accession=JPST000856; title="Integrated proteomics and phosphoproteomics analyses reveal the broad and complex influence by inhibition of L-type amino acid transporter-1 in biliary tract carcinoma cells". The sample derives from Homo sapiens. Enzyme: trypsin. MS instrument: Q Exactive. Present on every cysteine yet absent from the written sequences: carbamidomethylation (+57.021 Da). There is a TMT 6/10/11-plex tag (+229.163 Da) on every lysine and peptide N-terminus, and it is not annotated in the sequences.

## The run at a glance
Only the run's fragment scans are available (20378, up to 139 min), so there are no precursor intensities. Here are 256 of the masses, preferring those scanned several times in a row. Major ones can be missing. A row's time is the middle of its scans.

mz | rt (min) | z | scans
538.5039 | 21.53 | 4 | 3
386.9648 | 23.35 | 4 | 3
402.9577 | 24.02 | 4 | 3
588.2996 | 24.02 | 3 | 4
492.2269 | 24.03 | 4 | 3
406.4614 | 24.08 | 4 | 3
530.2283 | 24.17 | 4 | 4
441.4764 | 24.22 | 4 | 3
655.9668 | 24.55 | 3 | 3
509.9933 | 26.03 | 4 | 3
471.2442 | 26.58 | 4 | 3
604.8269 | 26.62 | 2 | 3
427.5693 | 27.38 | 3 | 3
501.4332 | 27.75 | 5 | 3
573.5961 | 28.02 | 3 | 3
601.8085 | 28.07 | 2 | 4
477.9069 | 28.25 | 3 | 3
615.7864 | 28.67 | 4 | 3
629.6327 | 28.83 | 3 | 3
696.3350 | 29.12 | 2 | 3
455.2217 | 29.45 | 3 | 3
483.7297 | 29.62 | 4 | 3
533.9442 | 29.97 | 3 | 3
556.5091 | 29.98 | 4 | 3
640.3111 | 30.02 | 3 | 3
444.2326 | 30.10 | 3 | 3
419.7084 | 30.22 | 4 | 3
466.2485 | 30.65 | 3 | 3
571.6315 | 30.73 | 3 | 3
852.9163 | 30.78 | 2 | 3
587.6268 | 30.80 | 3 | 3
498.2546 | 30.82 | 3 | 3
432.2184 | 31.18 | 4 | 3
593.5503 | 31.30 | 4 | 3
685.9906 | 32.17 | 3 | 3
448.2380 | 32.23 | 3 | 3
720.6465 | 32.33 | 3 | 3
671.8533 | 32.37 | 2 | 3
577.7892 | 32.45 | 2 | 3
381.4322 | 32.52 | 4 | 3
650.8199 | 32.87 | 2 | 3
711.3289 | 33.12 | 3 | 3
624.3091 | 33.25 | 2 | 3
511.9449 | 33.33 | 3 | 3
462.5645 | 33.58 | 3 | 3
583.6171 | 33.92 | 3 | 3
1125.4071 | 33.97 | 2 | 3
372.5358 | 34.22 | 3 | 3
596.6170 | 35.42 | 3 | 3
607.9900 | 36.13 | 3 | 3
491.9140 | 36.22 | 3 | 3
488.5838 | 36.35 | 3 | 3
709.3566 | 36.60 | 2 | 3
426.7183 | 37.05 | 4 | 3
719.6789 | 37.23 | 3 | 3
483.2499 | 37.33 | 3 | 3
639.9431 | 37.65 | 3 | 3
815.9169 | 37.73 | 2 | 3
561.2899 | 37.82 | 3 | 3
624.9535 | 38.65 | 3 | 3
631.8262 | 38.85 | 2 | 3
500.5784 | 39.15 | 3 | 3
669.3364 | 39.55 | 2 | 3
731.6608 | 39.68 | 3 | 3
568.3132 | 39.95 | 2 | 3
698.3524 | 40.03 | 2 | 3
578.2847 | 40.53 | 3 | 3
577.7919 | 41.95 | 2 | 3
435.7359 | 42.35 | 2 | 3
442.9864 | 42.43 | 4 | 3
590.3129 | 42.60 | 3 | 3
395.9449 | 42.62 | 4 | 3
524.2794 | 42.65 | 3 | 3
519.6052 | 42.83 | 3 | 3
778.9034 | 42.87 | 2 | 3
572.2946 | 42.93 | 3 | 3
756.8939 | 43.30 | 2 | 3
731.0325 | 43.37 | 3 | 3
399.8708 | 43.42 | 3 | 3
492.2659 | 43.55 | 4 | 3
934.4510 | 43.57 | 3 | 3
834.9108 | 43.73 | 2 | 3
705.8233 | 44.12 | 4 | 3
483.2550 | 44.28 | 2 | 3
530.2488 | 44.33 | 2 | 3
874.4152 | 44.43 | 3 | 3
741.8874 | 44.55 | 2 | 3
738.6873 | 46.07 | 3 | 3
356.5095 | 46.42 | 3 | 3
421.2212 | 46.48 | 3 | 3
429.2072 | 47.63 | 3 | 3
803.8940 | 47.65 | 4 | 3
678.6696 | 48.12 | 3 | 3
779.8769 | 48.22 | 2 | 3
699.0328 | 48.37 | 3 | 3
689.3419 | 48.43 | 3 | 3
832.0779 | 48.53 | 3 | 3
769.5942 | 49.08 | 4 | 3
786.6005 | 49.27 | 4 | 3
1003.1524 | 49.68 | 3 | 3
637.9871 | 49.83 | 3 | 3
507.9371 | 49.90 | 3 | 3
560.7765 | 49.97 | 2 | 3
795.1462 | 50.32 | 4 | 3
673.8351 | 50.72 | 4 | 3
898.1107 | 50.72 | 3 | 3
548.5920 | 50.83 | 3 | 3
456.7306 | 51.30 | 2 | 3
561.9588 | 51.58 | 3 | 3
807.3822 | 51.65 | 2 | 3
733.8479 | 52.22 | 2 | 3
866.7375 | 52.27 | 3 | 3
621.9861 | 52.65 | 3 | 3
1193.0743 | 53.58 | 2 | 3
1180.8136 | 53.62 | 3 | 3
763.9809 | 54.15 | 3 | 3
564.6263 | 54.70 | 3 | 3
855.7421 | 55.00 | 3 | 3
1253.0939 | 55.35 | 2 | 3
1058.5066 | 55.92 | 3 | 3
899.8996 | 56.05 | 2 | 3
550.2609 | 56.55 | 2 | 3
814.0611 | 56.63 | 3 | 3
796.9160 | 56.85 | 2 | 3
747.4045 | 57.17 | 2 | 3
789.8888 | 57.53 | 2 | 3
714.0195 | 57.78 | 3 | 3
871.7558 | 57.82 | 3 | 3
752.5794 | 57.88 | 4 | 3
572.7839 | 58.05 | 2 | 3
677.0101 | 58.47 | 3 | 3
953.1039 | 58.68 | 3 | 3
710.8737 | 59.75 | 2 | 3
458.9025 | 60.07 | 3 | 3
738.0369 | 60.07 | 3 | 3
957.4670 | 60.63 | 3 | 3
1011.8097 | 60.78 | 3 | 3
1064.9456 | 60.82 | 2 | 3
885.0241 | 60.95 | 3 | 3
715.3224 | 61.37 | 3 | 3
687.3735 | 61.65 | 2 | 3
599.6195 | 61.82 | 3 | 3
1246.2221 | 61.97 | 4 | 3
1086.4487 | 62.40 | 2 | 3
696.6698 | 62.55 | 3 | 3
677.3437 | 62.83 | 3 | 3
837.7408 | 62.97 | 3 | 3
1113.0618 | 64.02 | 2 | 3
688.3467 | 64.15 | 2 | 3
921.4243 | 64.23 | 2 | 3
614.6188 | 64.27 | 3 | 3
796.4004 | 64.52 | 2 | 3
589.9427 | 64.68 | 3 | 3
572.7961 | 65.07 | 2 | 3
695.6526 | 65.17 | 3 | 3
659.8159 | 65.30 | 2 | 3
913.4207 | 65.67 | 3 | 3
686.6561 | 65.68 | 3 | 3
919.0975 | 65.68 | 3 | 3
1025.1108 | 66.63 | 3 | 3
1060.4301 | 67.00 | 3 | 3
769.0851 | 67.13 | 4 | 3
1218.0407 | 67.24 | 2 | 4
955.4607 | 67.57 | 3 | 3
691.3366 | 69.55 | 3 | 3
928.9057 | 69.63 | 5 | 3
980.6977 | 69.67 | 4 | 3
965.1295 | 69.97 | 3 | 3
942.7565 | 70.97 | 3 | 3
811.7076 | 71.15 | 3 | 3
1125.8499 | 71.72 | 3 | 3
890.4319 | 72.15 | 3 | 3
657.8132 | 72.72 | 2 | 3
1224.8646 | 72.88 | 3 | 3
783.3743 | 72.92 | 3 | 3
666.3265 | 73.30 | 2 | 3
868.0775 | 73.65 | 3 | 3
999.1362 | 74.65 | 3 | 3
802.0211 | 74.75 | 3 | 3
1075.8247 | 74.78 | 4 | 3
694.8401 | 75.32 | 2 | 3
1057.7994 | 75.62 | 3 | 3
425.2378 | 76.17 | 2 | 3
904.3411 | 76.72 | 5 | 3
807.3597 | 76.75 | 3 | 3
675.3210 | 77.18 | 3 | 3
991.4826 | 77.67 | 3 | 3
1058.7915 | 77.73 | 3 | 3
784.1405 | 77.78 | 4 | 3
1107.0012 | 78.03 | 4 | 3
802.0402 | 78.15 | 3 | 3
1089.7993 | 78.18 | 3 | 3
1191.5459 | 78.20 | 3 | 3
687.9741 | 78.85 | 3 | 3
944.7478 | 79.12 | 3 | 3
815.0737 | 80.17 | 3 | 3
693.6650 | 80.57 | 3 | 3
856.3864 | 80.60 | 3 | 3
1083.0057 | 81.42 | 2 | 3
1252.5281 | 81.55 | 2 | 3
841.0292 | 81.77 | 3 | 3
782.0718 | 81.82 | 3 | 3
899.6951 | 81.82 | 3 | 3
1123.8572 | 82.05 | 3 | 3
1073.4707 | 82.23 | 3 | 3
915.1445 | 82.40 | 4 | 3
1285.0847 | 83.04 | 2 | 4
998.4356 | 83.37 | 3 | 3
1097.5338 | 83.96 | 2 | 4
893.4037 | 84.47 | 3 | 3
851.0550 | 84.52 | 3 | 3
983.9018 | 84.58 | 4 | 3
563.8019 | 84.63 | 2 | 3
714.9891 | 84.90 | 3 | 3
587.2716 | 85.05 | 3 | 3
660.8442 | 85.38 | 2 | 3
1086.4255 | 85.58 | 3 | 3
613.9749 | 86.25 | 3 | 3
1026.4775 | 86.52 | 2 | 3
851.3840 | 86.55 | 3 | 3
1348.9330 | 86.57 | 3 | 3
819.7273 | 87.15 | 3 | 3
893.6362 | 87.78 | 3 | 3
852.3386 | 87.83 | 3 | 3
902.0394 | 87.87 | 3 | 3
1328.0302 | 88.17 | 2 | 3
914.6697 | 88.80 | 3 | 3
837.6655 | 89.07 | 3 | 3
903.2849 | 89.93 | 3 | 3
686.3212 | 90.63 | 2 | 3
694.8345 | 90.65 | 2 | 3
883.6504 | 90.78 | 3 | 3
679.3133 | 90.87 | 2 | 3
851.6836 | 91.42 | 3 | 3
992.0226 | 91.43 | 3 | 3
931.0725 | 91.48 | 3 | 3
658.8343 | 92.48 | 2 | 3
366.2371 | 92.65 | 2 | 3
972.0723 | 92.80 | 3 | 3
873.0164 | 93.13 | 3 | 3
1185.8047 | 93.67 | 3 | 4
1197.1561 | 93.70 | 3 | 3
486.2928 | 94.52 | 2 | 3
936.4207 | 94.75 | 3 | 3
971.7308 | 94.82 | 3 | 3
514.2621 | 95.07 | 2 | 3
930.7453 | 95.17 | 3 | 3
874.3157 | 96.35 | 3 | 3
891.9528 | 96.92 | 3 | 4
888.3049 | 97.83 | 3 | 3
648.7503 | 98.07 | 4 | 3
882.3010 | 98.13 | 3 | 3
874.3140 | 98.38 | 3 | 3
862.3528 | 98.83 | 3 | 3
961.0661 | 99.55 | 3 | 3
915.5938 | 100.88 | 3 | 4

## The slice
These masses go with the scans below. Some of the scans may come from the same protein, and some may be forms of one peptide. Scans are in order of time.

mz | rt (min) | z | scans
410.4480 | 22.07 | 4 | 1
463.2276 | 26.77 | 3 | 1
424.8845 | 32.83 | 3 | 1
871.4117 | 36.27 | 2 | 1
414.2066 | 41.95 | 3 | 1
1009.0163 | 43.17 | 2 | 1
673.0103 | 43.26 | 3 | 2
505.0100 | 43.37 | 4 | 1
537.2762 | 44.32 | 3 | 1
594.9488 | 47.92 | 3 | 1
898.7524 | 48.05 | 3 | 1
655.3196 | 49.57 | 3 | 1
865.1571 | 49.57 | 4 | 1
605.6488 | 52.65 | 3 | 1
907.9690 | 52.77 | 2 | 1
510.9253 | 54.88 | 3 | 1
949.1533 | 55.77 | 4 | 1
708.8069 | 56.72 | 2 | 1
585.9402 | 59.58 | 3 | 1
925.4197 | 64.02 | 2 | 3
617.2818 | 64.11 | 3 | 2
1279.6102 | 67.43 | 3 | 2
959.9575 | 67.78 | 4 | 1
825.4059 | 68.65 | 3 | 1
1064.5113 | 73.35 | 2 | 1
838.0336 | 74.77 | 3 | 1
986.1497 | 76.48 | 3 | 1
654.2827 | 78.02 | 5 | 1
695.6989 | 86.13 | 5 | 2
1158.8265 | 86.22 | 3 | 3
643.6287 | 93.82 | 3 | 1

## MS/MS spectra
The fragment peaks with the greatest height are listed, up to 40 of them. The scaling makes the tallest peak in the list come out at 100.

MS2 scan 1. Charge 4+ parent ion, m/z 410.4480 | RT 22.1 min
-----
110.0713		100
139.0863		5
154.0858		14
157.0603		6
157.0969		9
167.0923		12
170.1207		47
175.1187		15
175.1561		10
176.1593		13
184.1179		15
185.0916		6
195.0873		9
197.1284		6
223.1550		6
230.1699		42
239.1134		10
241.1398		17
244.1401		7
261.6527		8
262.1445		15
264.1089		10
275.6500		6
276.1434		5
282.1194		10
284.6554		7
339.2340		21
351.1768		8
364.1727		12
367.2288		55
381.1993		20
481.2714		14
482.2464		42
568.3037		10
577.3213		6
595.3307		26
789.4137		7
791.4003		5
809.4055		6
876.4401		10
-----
What each peak is:
110.0713: immonium H
367.2288: b1
230.1699: cleaved tag
482.2464: y4-98
595.3307: y5-98
339.2340: a1
381.1993: y3-98
241.1398: b2^2+
184.1179: b1^2+
175.1187: y1
481.2714: b2
167.0923: int GH-28
239.1134: int TH
876.4401: y8-98
568.3037: b3
264.1089: int SGH-18
282.1194: int SGH
195.0873: int GH
157.0969: int SP-28
284.6554: b3^2+
244.1401: y2-98
789.4137: y7-98
809.4055: b6
275.6500: b3-18^2+
185.0916: int SP
276.1434: b3-17^2+
791.4003: b6-18
Plausible peptides:
- HNSPSGHLTHS[Phospho]R, 90%
- HNSPSGHLT[Phospho]HSR, 5%
Source protein: Testis-expressed protein 2 (TEX2, Q8IWB9)

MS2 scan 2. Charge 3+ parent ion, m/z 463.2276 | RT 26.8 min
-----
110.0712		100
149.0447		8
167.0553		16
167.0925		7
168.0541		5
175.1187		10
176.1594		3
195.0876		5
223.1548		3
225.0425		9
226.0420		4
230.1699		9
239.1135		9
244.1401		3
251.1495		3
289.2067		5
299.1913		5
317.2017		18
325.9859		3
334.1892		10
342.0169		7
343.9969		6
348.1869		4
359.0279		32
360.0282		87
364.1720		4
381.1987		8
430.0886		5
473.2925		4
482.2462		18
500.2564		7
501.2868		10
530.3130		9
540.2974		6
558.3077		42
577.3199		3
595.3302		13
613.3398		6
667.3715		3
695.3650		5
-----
Relative to scan 1, this peptide measures about 251.10 Da lighter. The peaks in common include scan 1's y1. Moved by the same mass: that scan's b3 to 317.2017 (b1 here), b6 to 558.3077 (b4 here).
What each peak is:
110.0712: immonium H
558.3077: b4
482.2462: y4-98
317.2017: b1
595.3302: y5-98
501.2868: b3
175.1187: y1
239.1135: int TH
530.3130: a4
230.1699: cleaved tag
381.1987: y3-98
167.0925: int GH-28
540.2974: b4-18
289.2067: a1
195.0876: int GH
695.3650: b5
473.2925: a3
348.1869: b5^2+
244.1401: y2-98
667.3715: a5
251.1495: int HL
223.1548: int HL-28
Plausible peptides:
- SPSGHLTHS[Phospho]R, 80%
Source protein: Testis-expressed protein 2 (TEX2, Q8IWB9), if the peptide is right

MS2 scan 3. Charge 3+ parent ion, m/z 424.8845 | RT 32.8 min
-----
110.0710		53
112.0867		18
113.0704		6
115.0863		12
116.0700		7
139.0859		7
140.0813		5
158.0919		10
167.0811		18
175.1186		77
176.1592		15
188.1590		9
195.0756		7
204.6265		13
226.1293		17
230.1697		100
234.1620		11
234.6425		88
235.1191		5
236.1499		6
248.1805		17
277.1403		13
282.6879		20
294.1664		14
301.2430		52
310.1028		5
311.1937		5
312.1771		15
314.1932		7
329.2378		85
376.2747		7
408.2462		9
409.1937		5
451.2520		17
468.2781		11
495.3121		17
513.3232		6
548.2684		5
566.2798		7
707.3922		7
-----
What each peak is:
230.1697: cleaved tag
234.6425: y3^2+
329.2378: b1
175.1186: y1
110.0710: immonium H
301.2430: a1
112.0867: immonium R-17
495.3121: b3-98
226.1293: y3-17^2+
451.2520: y3-17
294.1664: int HR
468.2781: y3
158.0919: y1-17
314.1932: y2-17
566.2798: y4-17
707.3922: b5-98
409.1937: int DHR
Plausible peptides:
- VPS[Phospho]PDHRR, 98%
Source protein: Pre-mRNA-splicing factor 38A (PRPF38A, Q8NAV1)

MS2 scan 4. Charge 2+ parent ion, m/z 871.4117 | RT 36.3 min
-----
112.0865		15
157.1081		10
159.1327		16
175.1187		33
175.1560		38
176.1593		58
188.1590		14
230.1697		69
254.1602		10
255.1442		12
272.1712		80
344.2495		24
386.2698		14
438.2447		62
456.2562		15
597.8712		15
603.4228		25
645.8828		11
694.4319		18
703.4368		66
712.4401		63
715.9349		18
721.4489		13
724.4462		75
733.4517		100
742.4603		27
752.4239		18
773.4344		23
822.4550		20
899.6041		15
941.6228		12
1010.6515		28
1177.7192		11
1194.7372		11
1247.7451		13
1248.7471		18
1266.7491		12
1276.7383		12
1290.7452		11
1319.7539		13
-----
What each peak is: -
Plausible peptides: no peptide assigned

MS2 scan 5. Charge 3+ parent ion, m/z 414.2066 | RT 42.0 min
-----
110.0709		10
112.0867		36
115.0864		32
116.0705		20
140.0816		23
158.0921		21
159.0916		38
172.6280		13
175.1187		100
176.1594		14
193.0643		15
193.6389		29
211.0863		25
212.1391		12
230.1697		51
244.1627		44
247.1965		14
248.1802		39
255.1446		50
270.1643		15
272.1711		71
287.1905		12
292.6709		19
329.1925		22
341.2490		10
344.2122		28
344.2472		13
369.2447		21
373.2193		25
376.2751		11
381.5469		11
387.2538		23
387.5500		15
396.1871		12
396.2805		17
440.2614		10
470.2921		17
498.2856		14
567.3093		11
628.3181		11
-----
What each peak is:
175.1187: y1
272.1711: y2
230.1697: cleaved tag
255.1446: y2-17
159.0916: immonium W
112.0867: immonium R-17
193.6389: b1^2+
373.2193: y3
158.0921: y1-17
292.6709: b3-98^2+
498.2856: b2-17
381.5469: prec-98^3+
628.3181: y5-98
Plausible peptides:
- RES[Phospho]WTPR, 98%
Source protein: Zinc finger FYVE domain-containing protein 26 (ZFYVE26, Q68DK2)

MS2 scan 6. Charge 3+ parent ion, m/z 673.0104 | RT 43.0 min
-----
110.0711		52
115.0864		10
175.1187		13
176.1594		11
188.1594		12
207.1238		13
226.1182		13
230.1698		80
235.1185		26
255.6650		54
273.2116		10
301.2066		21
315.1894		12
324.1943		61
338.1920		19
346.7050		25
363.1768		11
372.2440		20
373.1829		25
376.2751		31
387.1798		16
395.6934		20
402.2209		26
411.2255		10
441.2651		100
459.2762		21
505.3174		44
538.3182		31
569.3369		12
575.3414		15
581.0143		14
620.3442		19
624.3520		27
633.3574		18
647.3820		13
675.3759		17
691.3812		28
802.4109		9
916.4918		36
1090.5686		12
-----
What each peak is:
441.2651: b3-98
230.1698: cleaved tag
110.0711: immonium H
505.3174: y2
916.4918: y6
538.3182: b4-98
376.2751: y1
691.3812: y4
235.1185: int PH
402.2209: b6-98^2+
301.2066: b1
372.2440: b2
620.3442: y3
338.1920: b5-98^2+
675.3759: b5-98
387.1798: b5^2+
226.1182: int PQ
207.1238: int PH-28
363.1768: int PHQ
273.2116: a1
802.4109: y5-17
Plausible peptides:
- AAS[Phospho]PHQVTPQADEK, 99%
Source protein: Histone-lysine N-methyltransferase, H3 lysine-36 specific (NSD1, Q96L73)

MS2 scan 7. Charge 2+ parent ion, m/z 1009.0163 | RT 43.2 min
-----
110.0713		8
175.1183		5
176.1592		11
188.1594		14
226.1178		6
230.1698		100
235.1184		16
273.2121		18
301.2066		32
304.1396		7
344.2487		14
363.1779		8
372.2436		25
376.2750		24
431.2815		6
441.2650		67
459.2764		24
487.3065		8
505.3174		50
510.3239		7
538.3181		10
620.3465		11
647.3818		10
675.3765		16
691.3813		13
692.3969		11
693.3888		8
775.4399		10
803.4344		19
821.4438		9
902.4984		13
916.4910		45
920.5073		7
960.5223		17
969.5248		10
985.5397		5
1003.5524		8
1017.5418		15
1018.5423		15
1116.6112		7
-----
Same neutral mass as scan 6, in a different charge state and at about the same time. Shared peaks include that scan's b1, b2, y1, y2, y3, y4 and y6.
What each peak is:
230.1698: cleaved tag
441.2650: b3-98
505.3174: y2
916.4910: y6
301.2066: b1
372.2436: b2
376.2750: y1
803.4344: b6-98
273.2121: a1
675.3765: b5-98
235.1184: int PH
1018.5423: y7 13C
1017.5418: y7
344.2487: a2
902.4984: b7-98
691.3813: y4
620.3465: y3
538.3181: b4-98
487.3065: y2-18
363.1779: int PHQ
110.0713: immonium H
1003.5524: b8-98
1116.6112: y8
226.1178: int PQ
Plausible peptides:
- AAS[Phospho]PHQVTPQADEK, 95%
Source protein: Histone-lysine N-methyltransferase, H3 lysine-36 specific (NSD1, Q96L73)

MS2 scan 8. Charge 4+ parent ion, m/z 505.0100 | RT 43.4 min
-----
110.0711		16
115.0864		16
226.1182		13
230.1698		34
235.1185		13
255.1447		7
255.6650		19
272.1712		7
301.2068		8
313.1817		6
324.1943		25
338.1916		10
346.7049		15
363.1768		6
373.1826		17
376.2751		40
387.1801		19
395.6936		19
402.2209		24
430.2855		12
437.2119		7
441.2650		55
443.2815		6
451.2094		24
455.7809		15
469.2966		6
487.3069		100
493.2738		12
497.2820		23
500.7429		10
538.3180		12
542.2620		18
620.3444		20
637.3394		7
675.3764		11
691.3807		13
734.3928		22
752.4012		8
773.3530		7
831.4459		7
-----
The same neutral mass as scan 6, in a different charge state and at about the same time. The peaks in common include scan 6's b1, b5^2+, y1, y3 and y4.
What each peak is:
487.3069: y2-18
441.2650: b3-98
376.2751: y1
230.1698: cleaved tag
451.2094: b6^2+
402.2209: b6-98^2+
620.3444: y3
387.1801: b5^2+
542.2620: b8-18^2+
110.0711: immonium H
226.1182: int PQ
691.3807: y4
235.1185: int PH
538.3180: b4-98
675.3764: b5-98
338.1916: b5-98^2+
500.7429: b7^2+
301.2068: b1
773.3530: b5
363.1768: int PHQ
Plausible peptides:
- AAS[Phospho]PHQVTPQADEK, 99%
Source protein: Histone-lysine N-methyltransferase, H3 lysine-36 specific (NSD1, Q96L73)

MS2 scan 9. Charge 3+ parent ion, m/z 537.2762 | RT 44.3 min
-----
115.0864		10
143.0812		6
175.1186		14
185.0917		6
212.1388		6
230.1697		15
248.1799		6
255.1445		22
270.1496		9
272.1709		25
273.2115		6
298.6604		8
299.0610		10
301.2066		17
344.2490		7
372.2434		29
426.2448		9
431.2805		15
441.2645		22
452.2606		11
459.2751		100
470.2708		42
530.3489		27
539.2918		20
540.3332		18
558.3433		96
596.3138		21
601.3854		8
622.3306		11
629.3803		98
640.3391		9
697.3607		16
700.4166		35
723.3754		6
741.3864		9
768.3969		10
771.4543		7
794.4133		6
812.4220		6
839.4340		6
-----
What each peak is:
459.2751: b3
629.3803: b5
558.3433: b4
470.2708: y4
700.4166: b6
372.2434: b2
530.3489: a4
272.1709: y2
255.1445: y2-17
441.2645: b3-18
539.2918: y5-98
540.3332: b4-18
301.2066: b1
230.1697: cleaved tag
431.2805: a3
175.1186: y1
452.2606: y4-18
115.0864: int AA-28
640.3391: y6-98
741.3864: y7-98
270.1496: y5-98^2+
601.3854: a5
344.2490: a2
771.4543: b7
273.2115: a1
812.4220: y8-98
143.0812: int AA
Plausible peptides:
- AASVAAATTS[Phospho]PTPR, 98%
Source protein: Zinc finger protein 652 (ZNF652, Q9Y2D9)

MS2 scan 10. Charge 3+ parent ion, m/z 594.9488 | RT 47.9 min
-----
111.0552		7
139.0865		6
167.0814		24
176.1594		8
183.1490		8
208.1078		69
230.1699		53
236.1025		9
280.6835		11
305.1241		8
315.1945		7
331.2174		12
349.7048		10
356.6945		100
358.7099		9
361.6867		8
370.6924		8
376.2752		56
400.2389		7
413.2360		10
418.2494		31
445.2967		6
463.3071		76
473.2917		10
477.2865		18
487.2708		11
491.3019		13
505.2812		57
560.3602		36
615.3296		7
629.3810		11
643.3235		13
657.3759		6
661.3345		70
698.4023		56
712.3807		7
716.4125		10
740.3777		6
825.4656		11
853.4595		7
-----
What each peak is:
463.3071: y2
661.3345: b5-98
505.2812: b3
376.2752: y1
230.1699: cleaved tag
560.3602: y3
418.2494: b2
477.2865: a3
331.2174: b1
280.6835: y3^2+
487.2708: b3-18
629.3810: y4-98
716.4125: y5-98
358.7099: y5-98^2+
400.2389: b2-18
315.1945: y4-98^2+
445.2967: y2-18
Plausible peptides:
- TSSSS[Phospho]PLSS[Phospho]PSK, 85%
- TSSS[Phospho]SPLSS[Phospho]PSK, 10%
Source protein: Testis-expressed protein 2 (TEX2, Q8IWB9)

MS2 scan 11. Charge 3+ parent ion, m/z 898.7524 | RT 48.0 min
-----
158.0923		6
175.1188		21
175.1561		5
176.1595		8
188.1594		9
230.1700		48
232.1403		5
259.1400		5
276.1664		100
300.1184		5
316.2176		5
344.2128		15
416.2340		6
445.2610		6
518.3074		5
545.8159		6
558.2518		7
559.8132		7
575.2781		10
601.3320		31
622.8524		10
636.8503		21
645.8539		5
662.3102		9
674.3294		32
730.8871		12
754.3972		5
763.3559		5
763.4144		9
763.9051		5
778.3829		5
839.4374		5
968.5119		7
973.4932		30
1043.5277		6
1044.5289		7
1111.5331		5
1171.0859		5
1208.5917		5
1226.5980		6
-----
What each peak is:
276.1664: y2
230.1700: cleaved tag
674.3294: b5
601.3320: b8-98^2+
973.4932: y9
175.1188: y1
636.8503: b9-98^2+
344.2128: b1
575.2781: y5
662.3102: y6
558.2518: y5-17
559.8132: b7^2+
158.0923: y1-17
1226.5980: y12-98
445.2610: b2
763.3559: y7
259.1400: y2-17
316.2176: a1
300.1184: int PSD
Plausible peptides:
- NTGGDSKT[Phospho]APSS[Phospho]PLTSPSDTR, 80%
- NTGGDS[Phospho]KTAPSS[Phospho]PLTSPSDTR, 10%
- NTGGDSKT[Phospho]APS[Phospho]SPLTSPSDTR, 5%
Source protein: Testis-expressed protein 2 (TEX2, Q8IWB9)

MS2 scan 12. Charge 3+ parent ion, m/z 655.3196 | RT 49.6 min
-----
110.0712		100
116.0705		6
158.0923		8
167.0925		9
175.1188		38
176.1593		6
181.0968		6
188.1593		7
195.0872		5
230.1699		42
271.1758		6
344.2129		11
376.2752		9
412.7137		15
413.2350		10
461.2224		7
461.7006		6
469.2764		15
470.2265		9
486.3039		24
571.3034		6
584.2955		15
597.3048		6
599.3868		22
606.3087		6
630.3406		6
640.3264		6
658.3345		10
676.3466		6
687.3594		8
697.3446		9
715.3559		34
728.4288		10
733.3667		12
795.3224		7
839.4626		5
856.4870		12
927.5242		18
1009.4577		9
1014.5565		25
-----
What each peak is:
110.0712: immonium H
230.1699: cleaved tag
175.1188: y1
715.3559: b6-98
1014.5565: y9
486.3039: y4
599.3868: y5
927.5242: y8
469.2764: y4-17
856.4870: y7
344.2129: b1
658.3345: b5-98
728.4288: y6
413.2350: b2-98
167.0925: int GH-28
470.2265: b8-98^2+
158.0923: y1-17
795.3224: b6-18
571.3034: b4-98
271.1758: y2-17
839.4626: y7-17
195.0872: int GH
Plausible peptides:
- NS[Phospho]TGSGHSAQELPTIR, 75%
- NST[Phospho]GSGHSAQELPTIR, 15%
- NSTGS[Phospho]GHSAQELPTIR, 5%
Source protein: Unconventional prefoldin RPB5 interactor 1 (URI1, O94763)

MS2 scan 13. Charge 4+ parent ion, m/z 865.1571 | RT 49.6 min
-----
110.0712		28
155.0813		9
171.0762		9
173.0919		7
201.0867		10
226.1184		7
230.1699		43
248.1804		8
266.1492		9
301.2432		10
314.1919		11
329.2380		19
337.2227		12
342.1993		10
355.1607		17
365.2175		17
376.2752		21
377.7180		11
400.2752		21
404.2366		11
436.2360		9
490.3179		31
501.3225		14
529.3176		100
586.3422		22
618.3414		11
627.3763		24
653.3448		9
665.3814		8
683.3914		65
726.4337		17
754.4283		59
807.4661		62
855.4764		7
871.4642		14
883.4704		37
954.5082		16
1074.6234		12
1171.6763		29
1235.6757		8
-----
What each peak is:
529.3176: b3
683.3914: b5
807.4661: y5-64
754.4283: b6
230.1699: cleaved tag
883.4704: b7
490.3179: y2
1171.6763: y9-64
110.0712: immonium H
627.3763: y3
586.3422: y9-64^2+
400.2752: b2
376.2752: y1
329.2380: b1
726.4337: a6
365.2175: int PPAV
355.1607: int AEPG
954.5082: b8
501.3225: a3
871.4642: y5
1074.6234: y8-64
314.1919: y3^2+
618.3414: y9^2+
404.2366: y5-64^2+
201.0867: int AE
301.2432: a1
266.1492: int PPA
155.0813: int PG
436.2360: y5^2+
665.3814: b5-18
1235.6757: y9
855.4764: a7
226.1184: int PGA
173.0919: int AT
Plausible peptides:
- VAEPGAEATS[Phospho]STGEESGSEHPPAVPM[Oxidation]HNK, 20%
- VAEPGAEATSSTGEES[Phospho]GSEHPPAVPM[Oxidation]HNK, 20%
- VAEPGAEATSS[Phospho]TGEESGSEHPPAVPM[Oxidation]HNK, 15%
- VAEPGAEATSSTGEESGS[Phospho]EHPPAVPM[Oxidation]HNK, 15%
Source protein: Ribosomal RNA processing protein 1 homolog B (RRP1B, Q14684), if the peptide is right

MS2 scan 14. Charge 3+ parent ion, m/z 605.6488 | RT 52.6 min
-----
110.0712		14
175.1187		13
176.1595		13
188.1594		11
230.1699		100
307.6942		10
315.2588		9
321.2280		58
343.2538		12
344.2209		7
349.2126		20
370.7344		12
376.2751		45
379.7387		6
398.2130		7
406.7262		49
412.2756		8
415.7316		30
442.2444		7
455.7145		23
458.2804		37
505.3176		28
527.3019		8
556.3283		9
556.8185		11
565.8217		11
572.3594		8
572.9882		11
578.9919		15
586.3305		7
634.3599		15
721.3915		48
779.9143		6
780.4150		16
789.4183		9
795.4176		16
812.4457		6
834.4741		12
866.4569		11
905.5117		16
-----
What each peak is:
230.1699: cleaved tag
406.7262: b5-98^2+
721.3915: y4
376.2751: y1
458.2804: b2
505.3176: y2
455.7145: b5^2+
349.2126: b4-98^2+
905.5117: y6
634.3599: y3
343.2538: b1
834.4741: y5
572.9882: prec-98^3+
307.6942: b3^2+
315.2588: a1
442.2444: b6-98^2+
812.4457: b5-98
Plausible peptides:
- IDRT[Phospho]DAISEEK, 99%
Source protein: Small COPII coat GTPase SAR1A (SAR1A, Q9NR31)

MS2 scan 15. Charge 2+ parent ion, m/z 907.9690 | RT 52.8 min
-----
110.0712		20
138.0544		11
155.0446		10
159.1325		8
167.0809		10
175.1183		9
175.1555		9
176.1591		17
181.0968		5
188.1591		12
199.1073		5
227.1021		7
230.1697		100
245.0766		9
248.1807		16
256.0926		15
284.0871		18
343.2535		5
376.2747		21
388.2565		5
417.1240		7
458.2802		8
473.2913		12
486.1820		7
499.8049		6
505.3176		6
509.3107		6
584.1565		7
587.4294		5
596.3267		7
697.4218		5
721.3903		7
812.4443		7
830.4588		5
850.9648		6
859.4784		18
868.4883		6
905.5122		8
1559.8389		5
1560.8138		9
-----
Same neutral mass as scan 14, at another charge and at about the same time. Recurring here: that scan's b1, b2, y1, y2, y4 and y6.
What each peak is:
230.1697: cleaved tag
376.2747: y1
458.2802: b2
905.5122: y6
812.4443: b5-98
721.3903: y4
505.3176: y2
343.2535: b1
697.4218: b4-98
Plausible peptides:
- IDRT[Phospho]DAISEEK, 90%
Source protein: Small COPII coat GTPase SAR1A (SAR1A, Q9NR31)

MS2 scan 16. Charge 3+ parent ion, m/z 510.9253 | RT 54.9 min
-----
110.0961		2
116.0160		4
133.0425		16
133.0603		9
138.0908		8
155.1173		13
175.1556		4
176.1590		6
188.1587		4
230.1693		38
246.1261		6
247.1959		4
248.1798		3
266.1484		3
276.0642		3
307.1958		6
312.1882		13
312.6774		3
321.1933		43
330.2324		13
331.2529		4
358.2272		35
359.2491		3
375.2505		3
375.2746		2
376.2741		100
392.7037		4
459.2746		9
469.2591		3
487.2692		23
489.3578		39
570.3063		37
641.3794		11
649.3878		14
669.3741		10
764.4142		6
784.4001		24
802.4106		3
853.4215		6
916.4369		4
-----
What each peak is:
376.2741: y1
489.3578: y2
230.1693: cleaved tag
570.3063: b3-98
358.2272: b1
784.4001: b5-98
487.2692: b2
133.0425: immonium C(cam)
649.3878: y3
330.2324: a1
669.3741: b4-98
459.2746: a2
764.4142: y4
469.2591: b2-18
359.2491: y1-17
276.0642: int DC
Plausible peptides:
- QET[Phospho]VDCLK, 99%
Source protein: Calcium/calmodulin-dependent protein kinase type II subunit delta (CAMK2D, Q13557) (or a close relative)

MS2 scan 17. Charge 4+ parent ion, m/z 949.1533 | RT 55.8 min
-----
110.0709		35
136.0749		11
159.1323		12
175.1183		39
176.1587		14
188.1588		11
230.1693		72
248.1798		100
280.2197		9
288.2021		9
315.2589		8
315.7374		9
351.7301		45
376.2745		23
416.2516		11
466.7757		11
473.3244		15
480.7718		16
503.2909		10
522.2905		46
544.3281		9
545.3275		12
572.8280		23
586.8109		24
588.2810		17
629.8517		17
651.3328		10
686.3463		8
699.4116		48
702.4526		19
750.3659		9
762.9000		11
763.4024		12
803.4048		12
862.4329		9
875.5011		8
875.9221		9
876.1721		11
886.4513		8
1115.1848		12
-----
What each peak is: -
Plausible peptides: no reliable match

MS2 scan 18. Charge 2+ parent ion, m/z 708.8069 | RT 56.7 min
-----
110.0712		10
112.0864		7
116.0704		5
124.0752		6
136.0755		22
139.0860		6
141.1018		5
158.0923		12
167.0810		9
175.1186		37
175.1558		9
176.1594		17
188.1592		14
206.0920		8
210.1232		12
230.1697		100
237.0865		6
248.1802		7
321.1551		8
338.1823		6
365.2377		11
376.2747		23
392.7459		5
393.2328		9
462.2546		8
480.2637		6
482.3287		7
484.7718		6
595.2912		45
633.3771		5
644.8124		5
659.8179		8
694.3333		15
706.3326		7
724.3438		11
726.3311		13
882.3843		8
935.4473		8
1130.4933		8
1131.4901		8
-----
What each peak is:
230.1697: cleaved tag
595.2912: b3
175.1186: y1
136.0755: immonium Y
726.3311: b4
158.0923: y1-17
365.2377: a1
724.3438: y6-98
393.2328: b1
321.1551: y2-17
462.2546: b2-18
659.8179: prec-98^2+
882.3843: b6-98
112.0864: immonium R-17
480.2637: b2
338.1823: y2
Plausible peptides:
- YSDMSS[Phospho]VYR, 65%
- YSDMS[Phospho]SVYR, 35%
Source protein: BMP-2-inducible protein kinase (BMP2K, Q9NSY1)

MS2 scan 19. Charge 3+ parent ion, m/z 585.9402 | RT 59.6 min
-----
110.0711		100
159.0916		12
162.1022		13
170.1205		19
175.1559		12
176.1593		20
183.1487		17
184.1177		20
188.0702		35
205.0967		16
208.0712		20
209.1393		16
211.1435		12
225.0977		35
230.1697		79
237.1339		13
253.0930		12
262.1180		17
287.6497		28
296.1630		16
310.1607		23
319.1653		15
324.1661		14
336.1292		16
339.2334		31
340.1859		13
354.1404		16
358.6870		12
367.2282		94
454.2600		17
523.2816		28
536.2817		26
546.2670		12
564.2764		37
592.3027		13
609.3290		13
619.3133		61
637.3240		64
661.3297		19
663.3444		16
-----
What each peak is:
110.0711: immonium H
367.2282: b1
230.1697: cleaved tag
637.3240: b4-98
564.2764: int PLESH
339.2334: a1
523.2816: b3-98
184.1177: b1^2+
661.3297: int PPLESH
454.2600: b2
262.1180: y2
336.1292: int ESH-18
205.0967: y1
663.3444: int PLESHV
354.1404: int ESH
319.1653: b4-98^2+
324.1661: int SHV
340.1859: int PLE
159.0916: immonium W
Plausible peptides:
- HSS[Phospho]NPPLESHVGW, 90%
- HSSNPPLES[Phospho]HVGW, 5%
Source protein: La-related protein 1 (LARP1, Q6PKG0)

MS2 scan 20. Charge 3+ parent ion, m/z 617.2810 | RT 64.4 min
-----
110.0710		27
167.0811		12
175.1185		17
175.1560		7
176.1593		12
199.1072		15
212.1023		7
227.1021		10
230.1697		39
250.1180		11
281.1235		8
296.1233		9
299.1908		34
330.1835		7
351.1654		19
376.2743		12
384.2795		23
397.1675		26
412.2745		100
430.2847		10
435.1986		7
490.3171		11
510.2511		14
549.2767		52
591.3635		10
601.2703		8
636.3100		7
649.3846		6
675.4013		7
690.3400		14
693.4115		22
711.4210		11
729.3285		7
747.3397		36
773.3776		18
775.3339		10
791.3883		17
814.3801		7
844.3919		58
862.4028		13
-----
What each peak is:
412.2745: b2-98
844.3919: y7-18
549.2767: y4
230.1697: cleaved tag
747.3397: y6-18
397.1675: b1
175.1185: y1
791.3883: b5-98
199.1072: int PE-28
510.2511: b2
690.3400: b4-98
862.4028: y7
227.1021: int PE
212.1023: int PN
435.1986: y3-17
636.3100: y5
Plausible peptides:
- S[Phospho]LPT[Phospho]TVPESPNYR, 50%
- S[Phospho]LPTT[Phospho]VPESPNYR, 25%
- S[Phospho]LPTTVPES[Phospho]PNYR, 25%
Source protein: La-related protein 1 (LARP1, Q6PKG0)

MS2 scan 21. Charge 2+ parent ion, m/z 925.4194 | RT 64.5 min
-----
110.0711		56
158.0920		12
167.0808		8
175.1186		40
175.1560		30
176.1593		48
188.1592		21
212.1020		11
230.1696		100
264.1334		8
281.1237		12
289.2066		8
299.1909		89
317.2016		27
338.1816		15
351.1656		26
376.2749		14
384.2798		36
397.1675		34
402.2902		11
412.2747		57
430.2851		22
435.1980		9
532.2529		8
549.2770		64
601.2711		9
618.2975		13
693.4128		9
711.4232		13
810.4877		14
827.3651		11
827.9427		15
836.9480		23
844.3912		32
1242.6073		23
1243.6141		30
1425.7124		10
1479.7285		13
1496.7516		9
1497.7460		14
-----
What each peak is:
230.1696: cleaved tag
549.2770: y4
412.2747: b2-98
175.1186: y1
397.1675: b1
844.3912: y7-98
1243.6141: y11-98 13C
1242.6073: y11-98
338.1816: y2
810.4877: b6-98
618.2975: y5-98
711.4232: b5-98
158.0920: y1-17
435.1980: y3-17
532.2529: y4-17
Plausible peptides:
- S[Phospho]LPTTVPES[Phospho]PNYR, 95%
Source protein: La-related protein 1 (LARP1, Q6PKG0)

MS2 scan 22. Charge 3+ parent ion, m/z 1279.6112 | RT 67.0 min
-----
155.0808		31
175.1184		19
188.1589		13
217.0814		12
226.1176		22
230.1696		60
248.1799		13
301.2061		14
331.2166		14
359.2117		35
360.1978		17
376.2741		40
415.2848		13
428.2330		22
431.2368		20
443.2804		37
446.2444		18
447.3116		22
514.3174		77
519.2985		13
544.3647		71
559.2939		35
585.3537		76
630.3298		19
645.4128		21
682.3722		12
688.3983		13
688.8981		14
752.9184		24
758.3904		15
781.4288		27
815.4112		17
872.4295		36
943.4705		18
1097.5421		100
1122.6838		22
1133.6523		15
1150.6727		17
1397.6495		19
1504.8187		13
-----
What each peak is:
1097.5421: y15
230.1696: cleaved tag
872.4295: y12
559.2939: y7
359.2117: b1
155.0808: int PG
781.4288: b13^2+
752.9184: b12^2+
1122.6838: a8
226.1176: int PGA
428.2330: b2-18
431.2368: y5
630.3298: y8
175.1184: y1
1397.6495: y19
446.2444: b2
943.4705: y13
1150.6727: b8
360.1978: y4
815.4112: y11
758.3904: y10
1133.6523: b8-17
688.8981: b11^2+ 13C
331.2166: a1
1504.8187: b12
519.2985: b7^2+
688.3983: b11^2+
682.3722: b4-17
Plausible peptides:
- ESPRPLQLPGAEGPAIS[Phospho]DGEEGGGEPGAGGGAAGAAGAGR, 90%
Source protein: La-related protein 1 (LARP1, Q6PKG0)

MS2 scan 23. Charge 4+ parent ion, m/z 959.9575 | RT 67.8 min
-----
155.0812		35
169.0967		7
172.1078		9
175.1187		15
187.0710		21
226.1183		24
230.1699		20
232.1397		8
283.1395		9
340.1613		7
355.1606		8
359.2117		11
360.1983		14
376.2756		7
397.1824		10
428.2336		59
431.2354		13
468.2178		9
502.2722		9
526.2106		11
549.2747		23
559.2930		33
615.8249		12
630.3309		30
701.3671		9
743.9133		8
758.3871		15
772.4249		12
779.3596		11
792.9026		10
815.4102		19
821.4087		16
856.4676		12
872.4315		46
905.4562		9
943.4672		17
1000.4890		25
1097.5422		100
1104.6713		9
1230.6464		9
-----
The same neutral mass as scan 22, in a different charge state. A modification may sit on another residue here, which would move the fragments between the two sites. Recurring here: scan 22's y5, y7, y8, y10, y11, y12, y13 and y15.
What each peak is:
1097.5422: y15
428.2336: b2-98
872.4315: y12
155.0812: int PG
559.2930: y7
630.3309: y8
1000.4890: y14
226.1183: int PGA
549.2747: y15^2+
187.0710: int EG
230.1699: cleaved tag
815.4102: y11
943.4672: y13
821.4087: b13^2+
758.3871: y10
175.1187: y1
360.1983: y4
431.2354: y5
615.8249: b8^2+
772.4249: b13-98^2+
856.4676: b15-98^2+
779.3596: b4
526.2106: b2
359.2117: b1
792.9026: b12^2+
397.1824: int PGAGGG
905.4562: b15^2+
283.1395: int PGAG
502.2722: y6
701.3671: y9
1230.6464: b8
355.1606: int PGAE
743.9133: b12-98^2+
232.1397: y2
169.0967: int PA
340.1613: int PGAGG
Plausible peptides:
- ES[Phospho]PRPLQLPGAEGPAISDGEEGGGEPGAGGGAAGAAGAGR, 99%
Source protein: La-related protein 1 (LARP1, Q6PKG0)

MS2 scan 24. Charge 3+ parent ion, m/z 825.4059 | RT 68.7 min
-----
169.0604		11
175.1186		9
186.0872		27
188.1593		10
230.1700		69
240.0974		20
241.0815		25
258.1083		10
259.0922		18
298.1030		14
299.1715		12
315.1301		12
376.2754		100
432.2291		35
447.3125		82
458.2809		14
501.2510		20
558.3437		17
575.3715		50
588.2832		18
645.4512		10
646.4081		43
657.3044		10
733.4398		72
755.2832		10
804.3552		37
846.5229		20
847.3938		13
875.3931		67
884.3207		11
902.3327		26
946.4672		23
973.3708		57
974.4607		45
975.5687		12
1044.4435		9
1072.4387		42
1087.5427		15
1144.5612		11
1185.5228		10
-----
What each peak is: -
Plausible peptides: unknown

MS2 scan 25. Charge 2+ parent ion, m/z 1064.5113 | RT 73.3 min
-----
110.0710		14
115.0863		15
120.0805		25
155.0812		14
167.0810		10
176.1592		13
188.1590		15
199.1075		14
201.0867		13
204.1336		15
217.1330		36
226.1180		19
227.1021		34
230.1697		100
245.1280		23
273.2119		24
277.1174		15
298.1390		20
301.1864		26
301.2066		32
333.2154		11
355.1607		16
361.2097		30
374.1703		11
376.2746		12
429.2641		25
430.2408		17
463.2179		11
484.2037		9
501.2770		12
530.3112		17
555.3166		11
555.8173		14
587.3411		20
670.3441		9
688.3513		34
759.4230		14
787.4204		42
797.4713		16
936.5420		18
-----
What each peak is:
230.1697: cleaved tag
301.2066: b1
120.0805: immonium F
429.2641: b2
273.2119: a1
587.3411: b4
936.5420: b7-17
530.3112: b3
797.4713: b6
555.8173: b9-18^2+ 13C
201.0867: y2-18
374.1703: int PFE
463.2179: y4
555.3166: b9-18^2+
Plausible peptides:
- AQTGPLRSSLEES[Phospho]PFEA, 45%
- AQTGPLRSS[Phospho]LEESPFEA, 25%
- AQTGPLRS[Phospho]SLEESPFEA, 20%
Source protein: Magnesium-dependent phosphatase 1 (MDP1, Q86V88)

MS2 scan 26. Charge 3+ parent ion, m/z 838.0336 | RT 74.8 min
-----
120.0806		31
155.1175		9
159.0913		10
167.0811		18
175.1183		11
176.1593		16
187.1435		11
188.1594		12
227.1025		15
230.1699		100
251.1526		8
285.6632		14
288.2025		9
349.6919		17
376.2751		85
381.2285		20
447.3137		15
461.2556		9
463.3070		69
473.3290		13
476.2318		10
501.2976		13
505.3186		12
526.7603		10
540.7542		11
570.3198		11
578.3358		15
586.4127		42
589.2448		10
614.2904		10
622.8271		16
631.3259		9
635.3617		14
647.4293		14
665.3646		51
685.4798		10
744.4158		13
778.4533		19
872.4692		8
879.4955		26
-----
What each peak is:
230.1699: cleaved tag
376.2751: y1
463.3070: y2
665.3646: y4
120.0806: immonium F
879.4955: y6
778.4533: y5
349.6919: b4-98^2+
578.3358: y3
285.6632: b3-98^2+
501.2976: b2
251.1526: b2^2+
Plausible peptides:
- RDS[Phospho]QS[Phospho]S[Phospho]NEFLTISDSK, 60%
- RDS[Phospho]QS[Phospho]SNEFLT[Phospho]ISDSK, 20%
- RDS[Phospho]QSS[Phospho]NEFLT[Phospho]ISDSK, 20%
Source protein: BMP-2-inducible protein kinase (BMP2K, Q9NSY1)

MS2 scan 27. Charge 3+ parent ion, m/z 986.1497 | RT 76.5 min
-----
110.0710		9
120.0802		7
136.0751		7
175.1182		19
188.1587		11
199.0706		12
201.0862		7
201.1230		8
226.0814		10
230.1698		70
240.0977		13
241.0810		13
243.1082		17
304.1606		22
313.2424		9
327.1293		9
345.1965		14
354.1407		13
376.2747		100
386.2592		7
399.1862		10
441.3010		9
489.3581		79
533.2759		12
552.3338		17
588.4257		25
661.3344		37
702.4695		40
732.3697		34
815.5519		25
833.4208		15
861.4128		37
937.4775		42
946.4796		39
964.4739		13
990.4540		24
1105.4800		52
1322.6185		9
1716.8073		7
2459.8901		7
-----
What each peak is:
376.2747: y1
489.3581: y2
230.1698: cleaved tag
1105.4800: b8
702.4695: y4
661.3344: b4
861.4128: b6
732.3697: b5
588.4257: y3
815.5519: y5
990.4540: b7
243.1082: int QN
833.4208: a6
345.1965: b1
533.2759: b3
201.0862: int AE
Plausible peptides:
- DSTQAEEDLS[Phospho]EQEQNQLNVLK, 90%
Source protein: Nitric oxide-associated protein 1 (NOA1, Q8NC60)

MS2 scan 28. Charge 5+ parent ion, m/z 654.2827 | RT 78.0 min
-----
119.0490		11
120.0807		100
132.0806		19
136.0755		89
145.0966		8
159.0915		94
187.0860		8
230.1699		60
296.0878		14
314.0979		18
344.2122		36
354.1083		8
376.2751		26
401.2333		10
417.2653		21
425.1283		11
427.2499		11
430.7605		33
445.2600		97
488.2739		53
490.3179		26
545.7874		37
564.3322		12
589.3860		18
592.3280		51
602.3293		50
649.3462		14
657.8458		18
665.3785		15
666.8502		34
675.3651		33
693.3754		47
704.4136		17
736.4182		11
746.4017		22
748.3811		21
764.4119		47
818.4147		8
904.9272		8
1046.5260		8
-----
What each peak is:
120.0807: immonium F
445.2600: b2
159.0915: immonium W
136.0755: immonium Y
230.1699: cleaved tag
488.2739: y6^2+
592.3280: b3
602.3293: y8^2+
693.3754: b4
764.4119: b5
545.7874: y7^2+
344.2122: b1
666.8502: y9^2+
675.3651: b4-18
430.7605: y5^2+
490.3179: y2
376.2751: y1
746.4017: b5-18
748.3811: y10^2+
417.2653: a2
657.8458: y9-18^2+
589.3860: y3
704.4136: y4
665.3785: a4
564.3322: a3
427.2499: b2-18
736.4182: a5
904.9272: y13-98^2+
Plausible peptides:
- NTFTAWS[Phospho]DEES[Phospho]DYEIDDRDVNK, 98%
Source protein: La-related protein 1 (LARP1, Q6PKG0)

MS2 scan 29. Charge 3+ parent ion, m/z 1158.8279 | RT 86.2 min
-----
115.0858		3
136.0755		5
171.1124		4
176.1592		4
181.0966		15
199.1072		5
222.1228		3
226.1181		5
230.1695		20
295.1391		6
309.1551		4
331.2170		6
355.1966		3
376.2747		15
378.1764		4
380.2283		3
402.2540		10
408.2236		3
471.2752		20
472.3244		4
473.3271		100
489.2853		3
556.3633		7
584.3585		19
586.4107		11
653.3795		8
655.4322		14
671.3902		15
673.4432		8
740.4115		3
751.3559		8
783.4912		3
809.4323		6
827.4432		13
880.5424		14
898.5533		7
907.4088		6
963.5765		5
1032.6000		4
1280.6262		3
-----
What each peak is:
473.3271: y2
230.1695: cleaved tag
471.2752: b3-18
584.3585: b4-18
376.2747: y1
181.0966: int TP-18
671.3902: b5-98
880.5424: y6-18
655.4322: y4-18
586.4107: y3
402.2540: b2
751.3559: b5-18
673.4432: y4
898.5533: y6
331.2170: b1
199.1072: int TP
226.1181: int PQ
136.0755: immonium Y
171.1124: int TP-28
783.4912: y5-18
355.1966: int PTVG
489.2853: b3
Plausible peptides:
- TASIS[Phospho]S[Phospho]S[Phospho]PSEGTPTVGSYGCT[Phospho]PQSLPK, 20%
- TASIS[Phospho]S[Phospho]S[Phospho]PSEGT[Phospho]PTVGSYGCTPQSLPK, 15%
- TAS[Phospho]ISS[Phospho]S[Phospho]PS[Phospho]EGTPTVGSYGCTPQSLPK, 10%
- TASIS[Phospho]SS[Phospho]PS[Phospho]EGTPTVGSYGCT[Phospho]PQSLPK, 5%
Source protein: La-related protein 1 (LARP1, Q6PKG0), if the peptide is right

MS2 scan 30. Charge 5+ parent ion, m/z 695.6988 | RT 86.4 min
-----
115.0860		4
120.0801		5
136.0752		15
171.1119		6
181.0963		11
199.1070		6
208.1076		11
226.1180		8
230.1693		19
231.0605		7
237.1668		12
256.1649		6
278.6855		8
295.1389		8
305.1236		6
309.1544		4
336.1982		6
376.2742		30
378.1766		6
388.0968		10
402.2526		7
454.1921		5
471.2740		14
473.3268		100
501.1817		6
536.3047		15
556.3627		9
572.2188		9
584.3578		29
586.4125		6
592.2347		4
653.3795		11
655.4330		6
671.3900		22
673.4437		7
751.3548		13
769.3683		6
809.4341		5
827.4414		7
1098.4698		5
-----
What each peak is:
473.3268: y2
376.2742: y1
584.3578: b4-98
671.3900: b5-98
230.1693: cleaved tag
136.0752: immonium Y
471.2740: b3-98
751.3548: b5-18
237.1668: y2^2+
181.0963: int TP-18
226.1180: int PQ
673.4437: y4
402.2526: b2
655.4330: y4-18
171.1119: int TP-28
199.1070: int TP
586.4125: y3
769.3683: b5
Plausible peptides:
- TAS[Phospho]ISS[Phospho]S[Phospho]PSEGTPTVGSYGCT[Phospho]PQSLPK, 20%
- TAS[Phospho]ISS[Phospho]S[Phospho]PSEGT[Phospho]PTVGSYGCTPQSLPK, 20%
- TAS[Phospho]ISSS[Phospho]PS[Phospho]EGTPTVGSYGCT[Phospho]PQSLPK, 5%
- TAS[Phospho]ISSS[Phospho]PS[Phospho]EGT[Phospho]PTVGSYGCTPQSLPK, 5%
Source protein: La-related protein 1 (LARP1, Q6PKG0), if the peptide is right

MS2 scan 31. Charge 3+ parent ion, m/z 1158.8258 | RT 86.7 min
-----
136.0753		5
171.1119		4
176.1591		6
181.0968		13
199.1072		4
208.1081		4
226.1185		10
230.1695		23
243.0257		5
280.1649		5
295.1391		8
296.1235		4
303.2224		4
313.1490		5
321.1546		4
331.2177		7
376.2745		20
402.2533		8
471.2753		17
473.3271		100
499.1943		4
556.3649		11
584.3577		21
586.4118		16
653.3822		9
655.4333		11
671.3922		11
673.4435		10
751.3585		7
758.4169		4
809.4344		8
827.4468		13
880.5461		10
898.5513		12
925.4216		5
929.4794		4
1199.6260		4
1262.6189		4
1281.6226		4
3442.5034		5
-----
What each peak is:
473.3271: y2
230.1695: cleaved tag
584.3577: b4-98
376.2745: y1
471.2753: b3-98
586.4118: y3
181.0968: int PT-18
898.5513: y6
655.4333: y4-18
671.3922: b5-98
880.5461: y6-18
226.1185: int PQ
673.4435: y4
402.2533: b2
295.1391: int PQS-18
751.3585: b5-18
331.2177: b1
136.0753: immonium Y
313.1490: int PQS
199.1072: int PT
1199.6260: y9-17
303.2224: a1
171.1119: int PT-28
Plausible peptides:
- TAS[Phospho]ISS[Phospho]S[Phospho]PSEGT[Phospho]PTVGSYGCTPQSLPK, 35%
- TAS[Phospho]ISS[Phospho]S[Phospho]PSEGTPTVGSYGCT[Phospho]PQSLPK, 15%
- TAS[Phospho]ISS[Phospho]S[Phospho]PSEGTPTVGS[Phospho]YGCTPQSLPK, 10%
- TAS[Phospho]ISS[Phospho]S[Phospho]PS[Phospho]EGTPTVGSYGCTPQSLPK, 10%
Source protein: La-related protein 1 (LARP1, Q6PKG0), if the peptide is right

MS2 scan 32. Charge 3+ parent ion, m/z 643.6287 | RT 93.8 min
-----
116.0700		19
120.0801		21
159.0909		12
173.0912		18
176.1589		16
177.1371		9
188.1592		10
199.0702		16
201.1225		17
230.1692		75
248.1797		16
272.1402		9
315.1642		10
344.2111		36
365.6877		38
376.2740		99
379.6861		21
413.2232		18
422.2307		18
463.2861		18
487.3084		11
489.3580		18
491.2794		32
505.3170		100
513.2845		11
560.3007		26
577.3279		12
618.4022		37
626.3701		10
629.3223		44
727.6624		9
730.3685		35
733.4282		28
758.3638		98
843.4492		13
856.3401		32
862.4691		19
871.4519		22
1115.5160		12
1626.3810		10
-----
What each peak is:
505.3170: y2
376.2740: y1
230.1692: cleaved tag
618.4022: y3
344.2111: b1
856.3401: b5-98
491.2794: b2
733.4282: y4
560.3007: b3-98
120.0801: immonium F
862.4691: y5
463.2861: a2
487.3084: y2-18
Plausible peptides:
- NFS[Phospho]S[Phospho]EIEDLEK, 99%
Source protein: Mesoderm induction early response protein 3 (MIER3, Q7Z3K6)

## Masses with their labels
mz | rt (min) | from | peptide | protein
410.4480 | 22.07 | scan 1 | HNSPSGHLTHS[Phospho]R (site uncertain) | TEX2
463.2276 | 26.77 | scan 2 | SPSGHLTHS[Phospho]R (uncertain) | TEX2, if the peptide is right
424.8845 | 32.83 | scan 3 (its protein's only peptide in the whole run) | VPS[Phospho]PDHRR | PRPF38A (rests on one peptide)
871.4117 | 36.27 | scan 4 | unlabelled | -
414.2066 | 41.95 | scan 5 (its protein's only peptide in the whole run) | RES[Phospho]WTPR | ZFYVE26 (rests on one peptide)
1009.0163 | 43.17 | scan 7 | AAS[Phospho]PHQVTPQADEK | NSD1
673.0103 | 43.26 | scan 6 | AAS[Phospho]PHQVTPQADEK | NSD1
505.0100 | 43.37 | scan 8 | AAS[Phospho]PHQVTPQADEK | NSD1
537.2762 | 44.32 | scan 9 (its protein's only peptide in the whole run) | AASVAAATTS[Phospho]PTPR | ZNF652 (rests on one peptide)
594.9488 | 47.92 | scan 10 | TSSSS[Phospho]PLSS[Phospho]PSK (site uncertain) | TEX2
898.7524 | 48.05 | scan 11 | NTGGDSKT[Phospho]APSS[Phospho]PLTSPSDTR (site uncertain) | TEX2
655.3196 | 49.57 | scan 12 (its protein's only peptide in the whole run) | NS[Phospho]TGSGHSAQELPTIR (site uncertain) | URI1 (rests on one peptide)
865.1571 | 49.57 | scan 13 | VAEPGAEATS[Phospho]STGEESGSEHPPAVPM[Oxidation]HNK (only a guess) | RRP1B, if the peptide is right
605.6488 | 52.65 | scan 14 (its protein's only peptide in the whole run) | IDRT[Phospho]DAISEEK | SAR1A (rests on one peptide)
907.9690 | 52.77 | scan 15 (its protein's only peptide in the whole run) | IDRT[Phospho]DAISEEK | SAR1A (rests on one peptide)
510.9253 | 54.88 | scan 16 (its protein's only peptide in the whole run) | QET[Phospho]VDCLK | CAMK2D (or a close relative) (rests on one peptide)
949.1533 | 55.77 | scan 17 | unlabelled | -
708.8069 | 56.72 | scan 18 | YSDMSS[Phospho]VYR (site uncertain) | BMP2K
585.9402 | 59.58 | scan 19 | HSS[Phospho]NPPLESHVGW (site uncertain) | LARP1
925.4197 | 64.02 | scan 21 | S[Phospho]LPTTVPES[Phospho]PNYR | LARP1
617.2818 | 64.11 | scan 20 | S[Phospho]LPT[Phospho]TVPESPNYR (site uncertain) | LARP1
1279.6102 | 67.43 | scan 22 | ESPRPLQLPGAEGPAIS[Phospho]DGEEGGGEPGAGGGAAGAAGAGR | LARP1
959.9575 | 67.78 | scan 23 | ES[Phospho]PRPLQLPGAEGPAISDGEEGGGEPGAGGGAAGAAGAGR | LARP1
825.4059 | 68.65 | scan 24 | unlabelled | -
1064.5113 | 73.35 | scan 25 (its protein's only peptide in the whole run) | AQTGPLRSSLEES[Phospho]PFEA (site uncertain) | MDP1 (rests on one peptide)
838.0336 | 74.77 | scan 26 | RDS[Phospho]QS[Phospho]S[Phospho]NEFLTISDSK (site uncertain) | BMP2K
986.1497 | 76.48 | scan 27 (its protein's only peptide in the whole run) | DSTQAEEDLS[Phospho]EQEQNQLNVLK | NOA1 (rests on one peptide)
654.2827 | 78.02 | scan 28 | NTFTAWS[Phospho]DEES[Phospho]DYEIDDRDVNK | LARP1
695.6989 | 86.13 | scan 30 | TAS[Phospho]ISS[Phospho]S[Phospho]PSEGTPTVGSYGCT[Phospho]PQSLPK (only a guess) | LARP1, if the peptide is right
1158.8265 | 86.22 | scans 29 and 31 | TAS[Phospho]ISS[Phospho]S[Phospho]PSEGT[Phospho]PTVGSYGCTPQSLPK (only a guess) | LARP1, if the peptide is right
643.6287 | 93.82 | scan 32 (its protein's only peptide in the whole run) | NFS[Phospho]S[Phospho]EIEDLEK | MIER3 (rests on one peptide)

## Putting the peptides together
- Scans 1, 10 and 11: 3 peptides of Testis-expressed protein 2 (TEX2, Q8IWB9). These scans cover residues 158-169, 255-275 and 734-745 of its 1127 residues. Scan 2 may belong here too.
- Scans 18 and 26: 2 peptides of BMP-2-inducible protein kinase (BMP2K, Q9NSY1). These scans cover residues 813-821 and 1027-1042 of its 1161 residues.
- Scans 19, 20, 21, 22, 23 and 28: 4 peptides of La-related protein 1 (LARP1, Q6PKG0). These scans cover residues 74-113, 621-642, 766-778 and 822-834 of its 1096 residues. Scans 29, 30 and 31 may belong here too.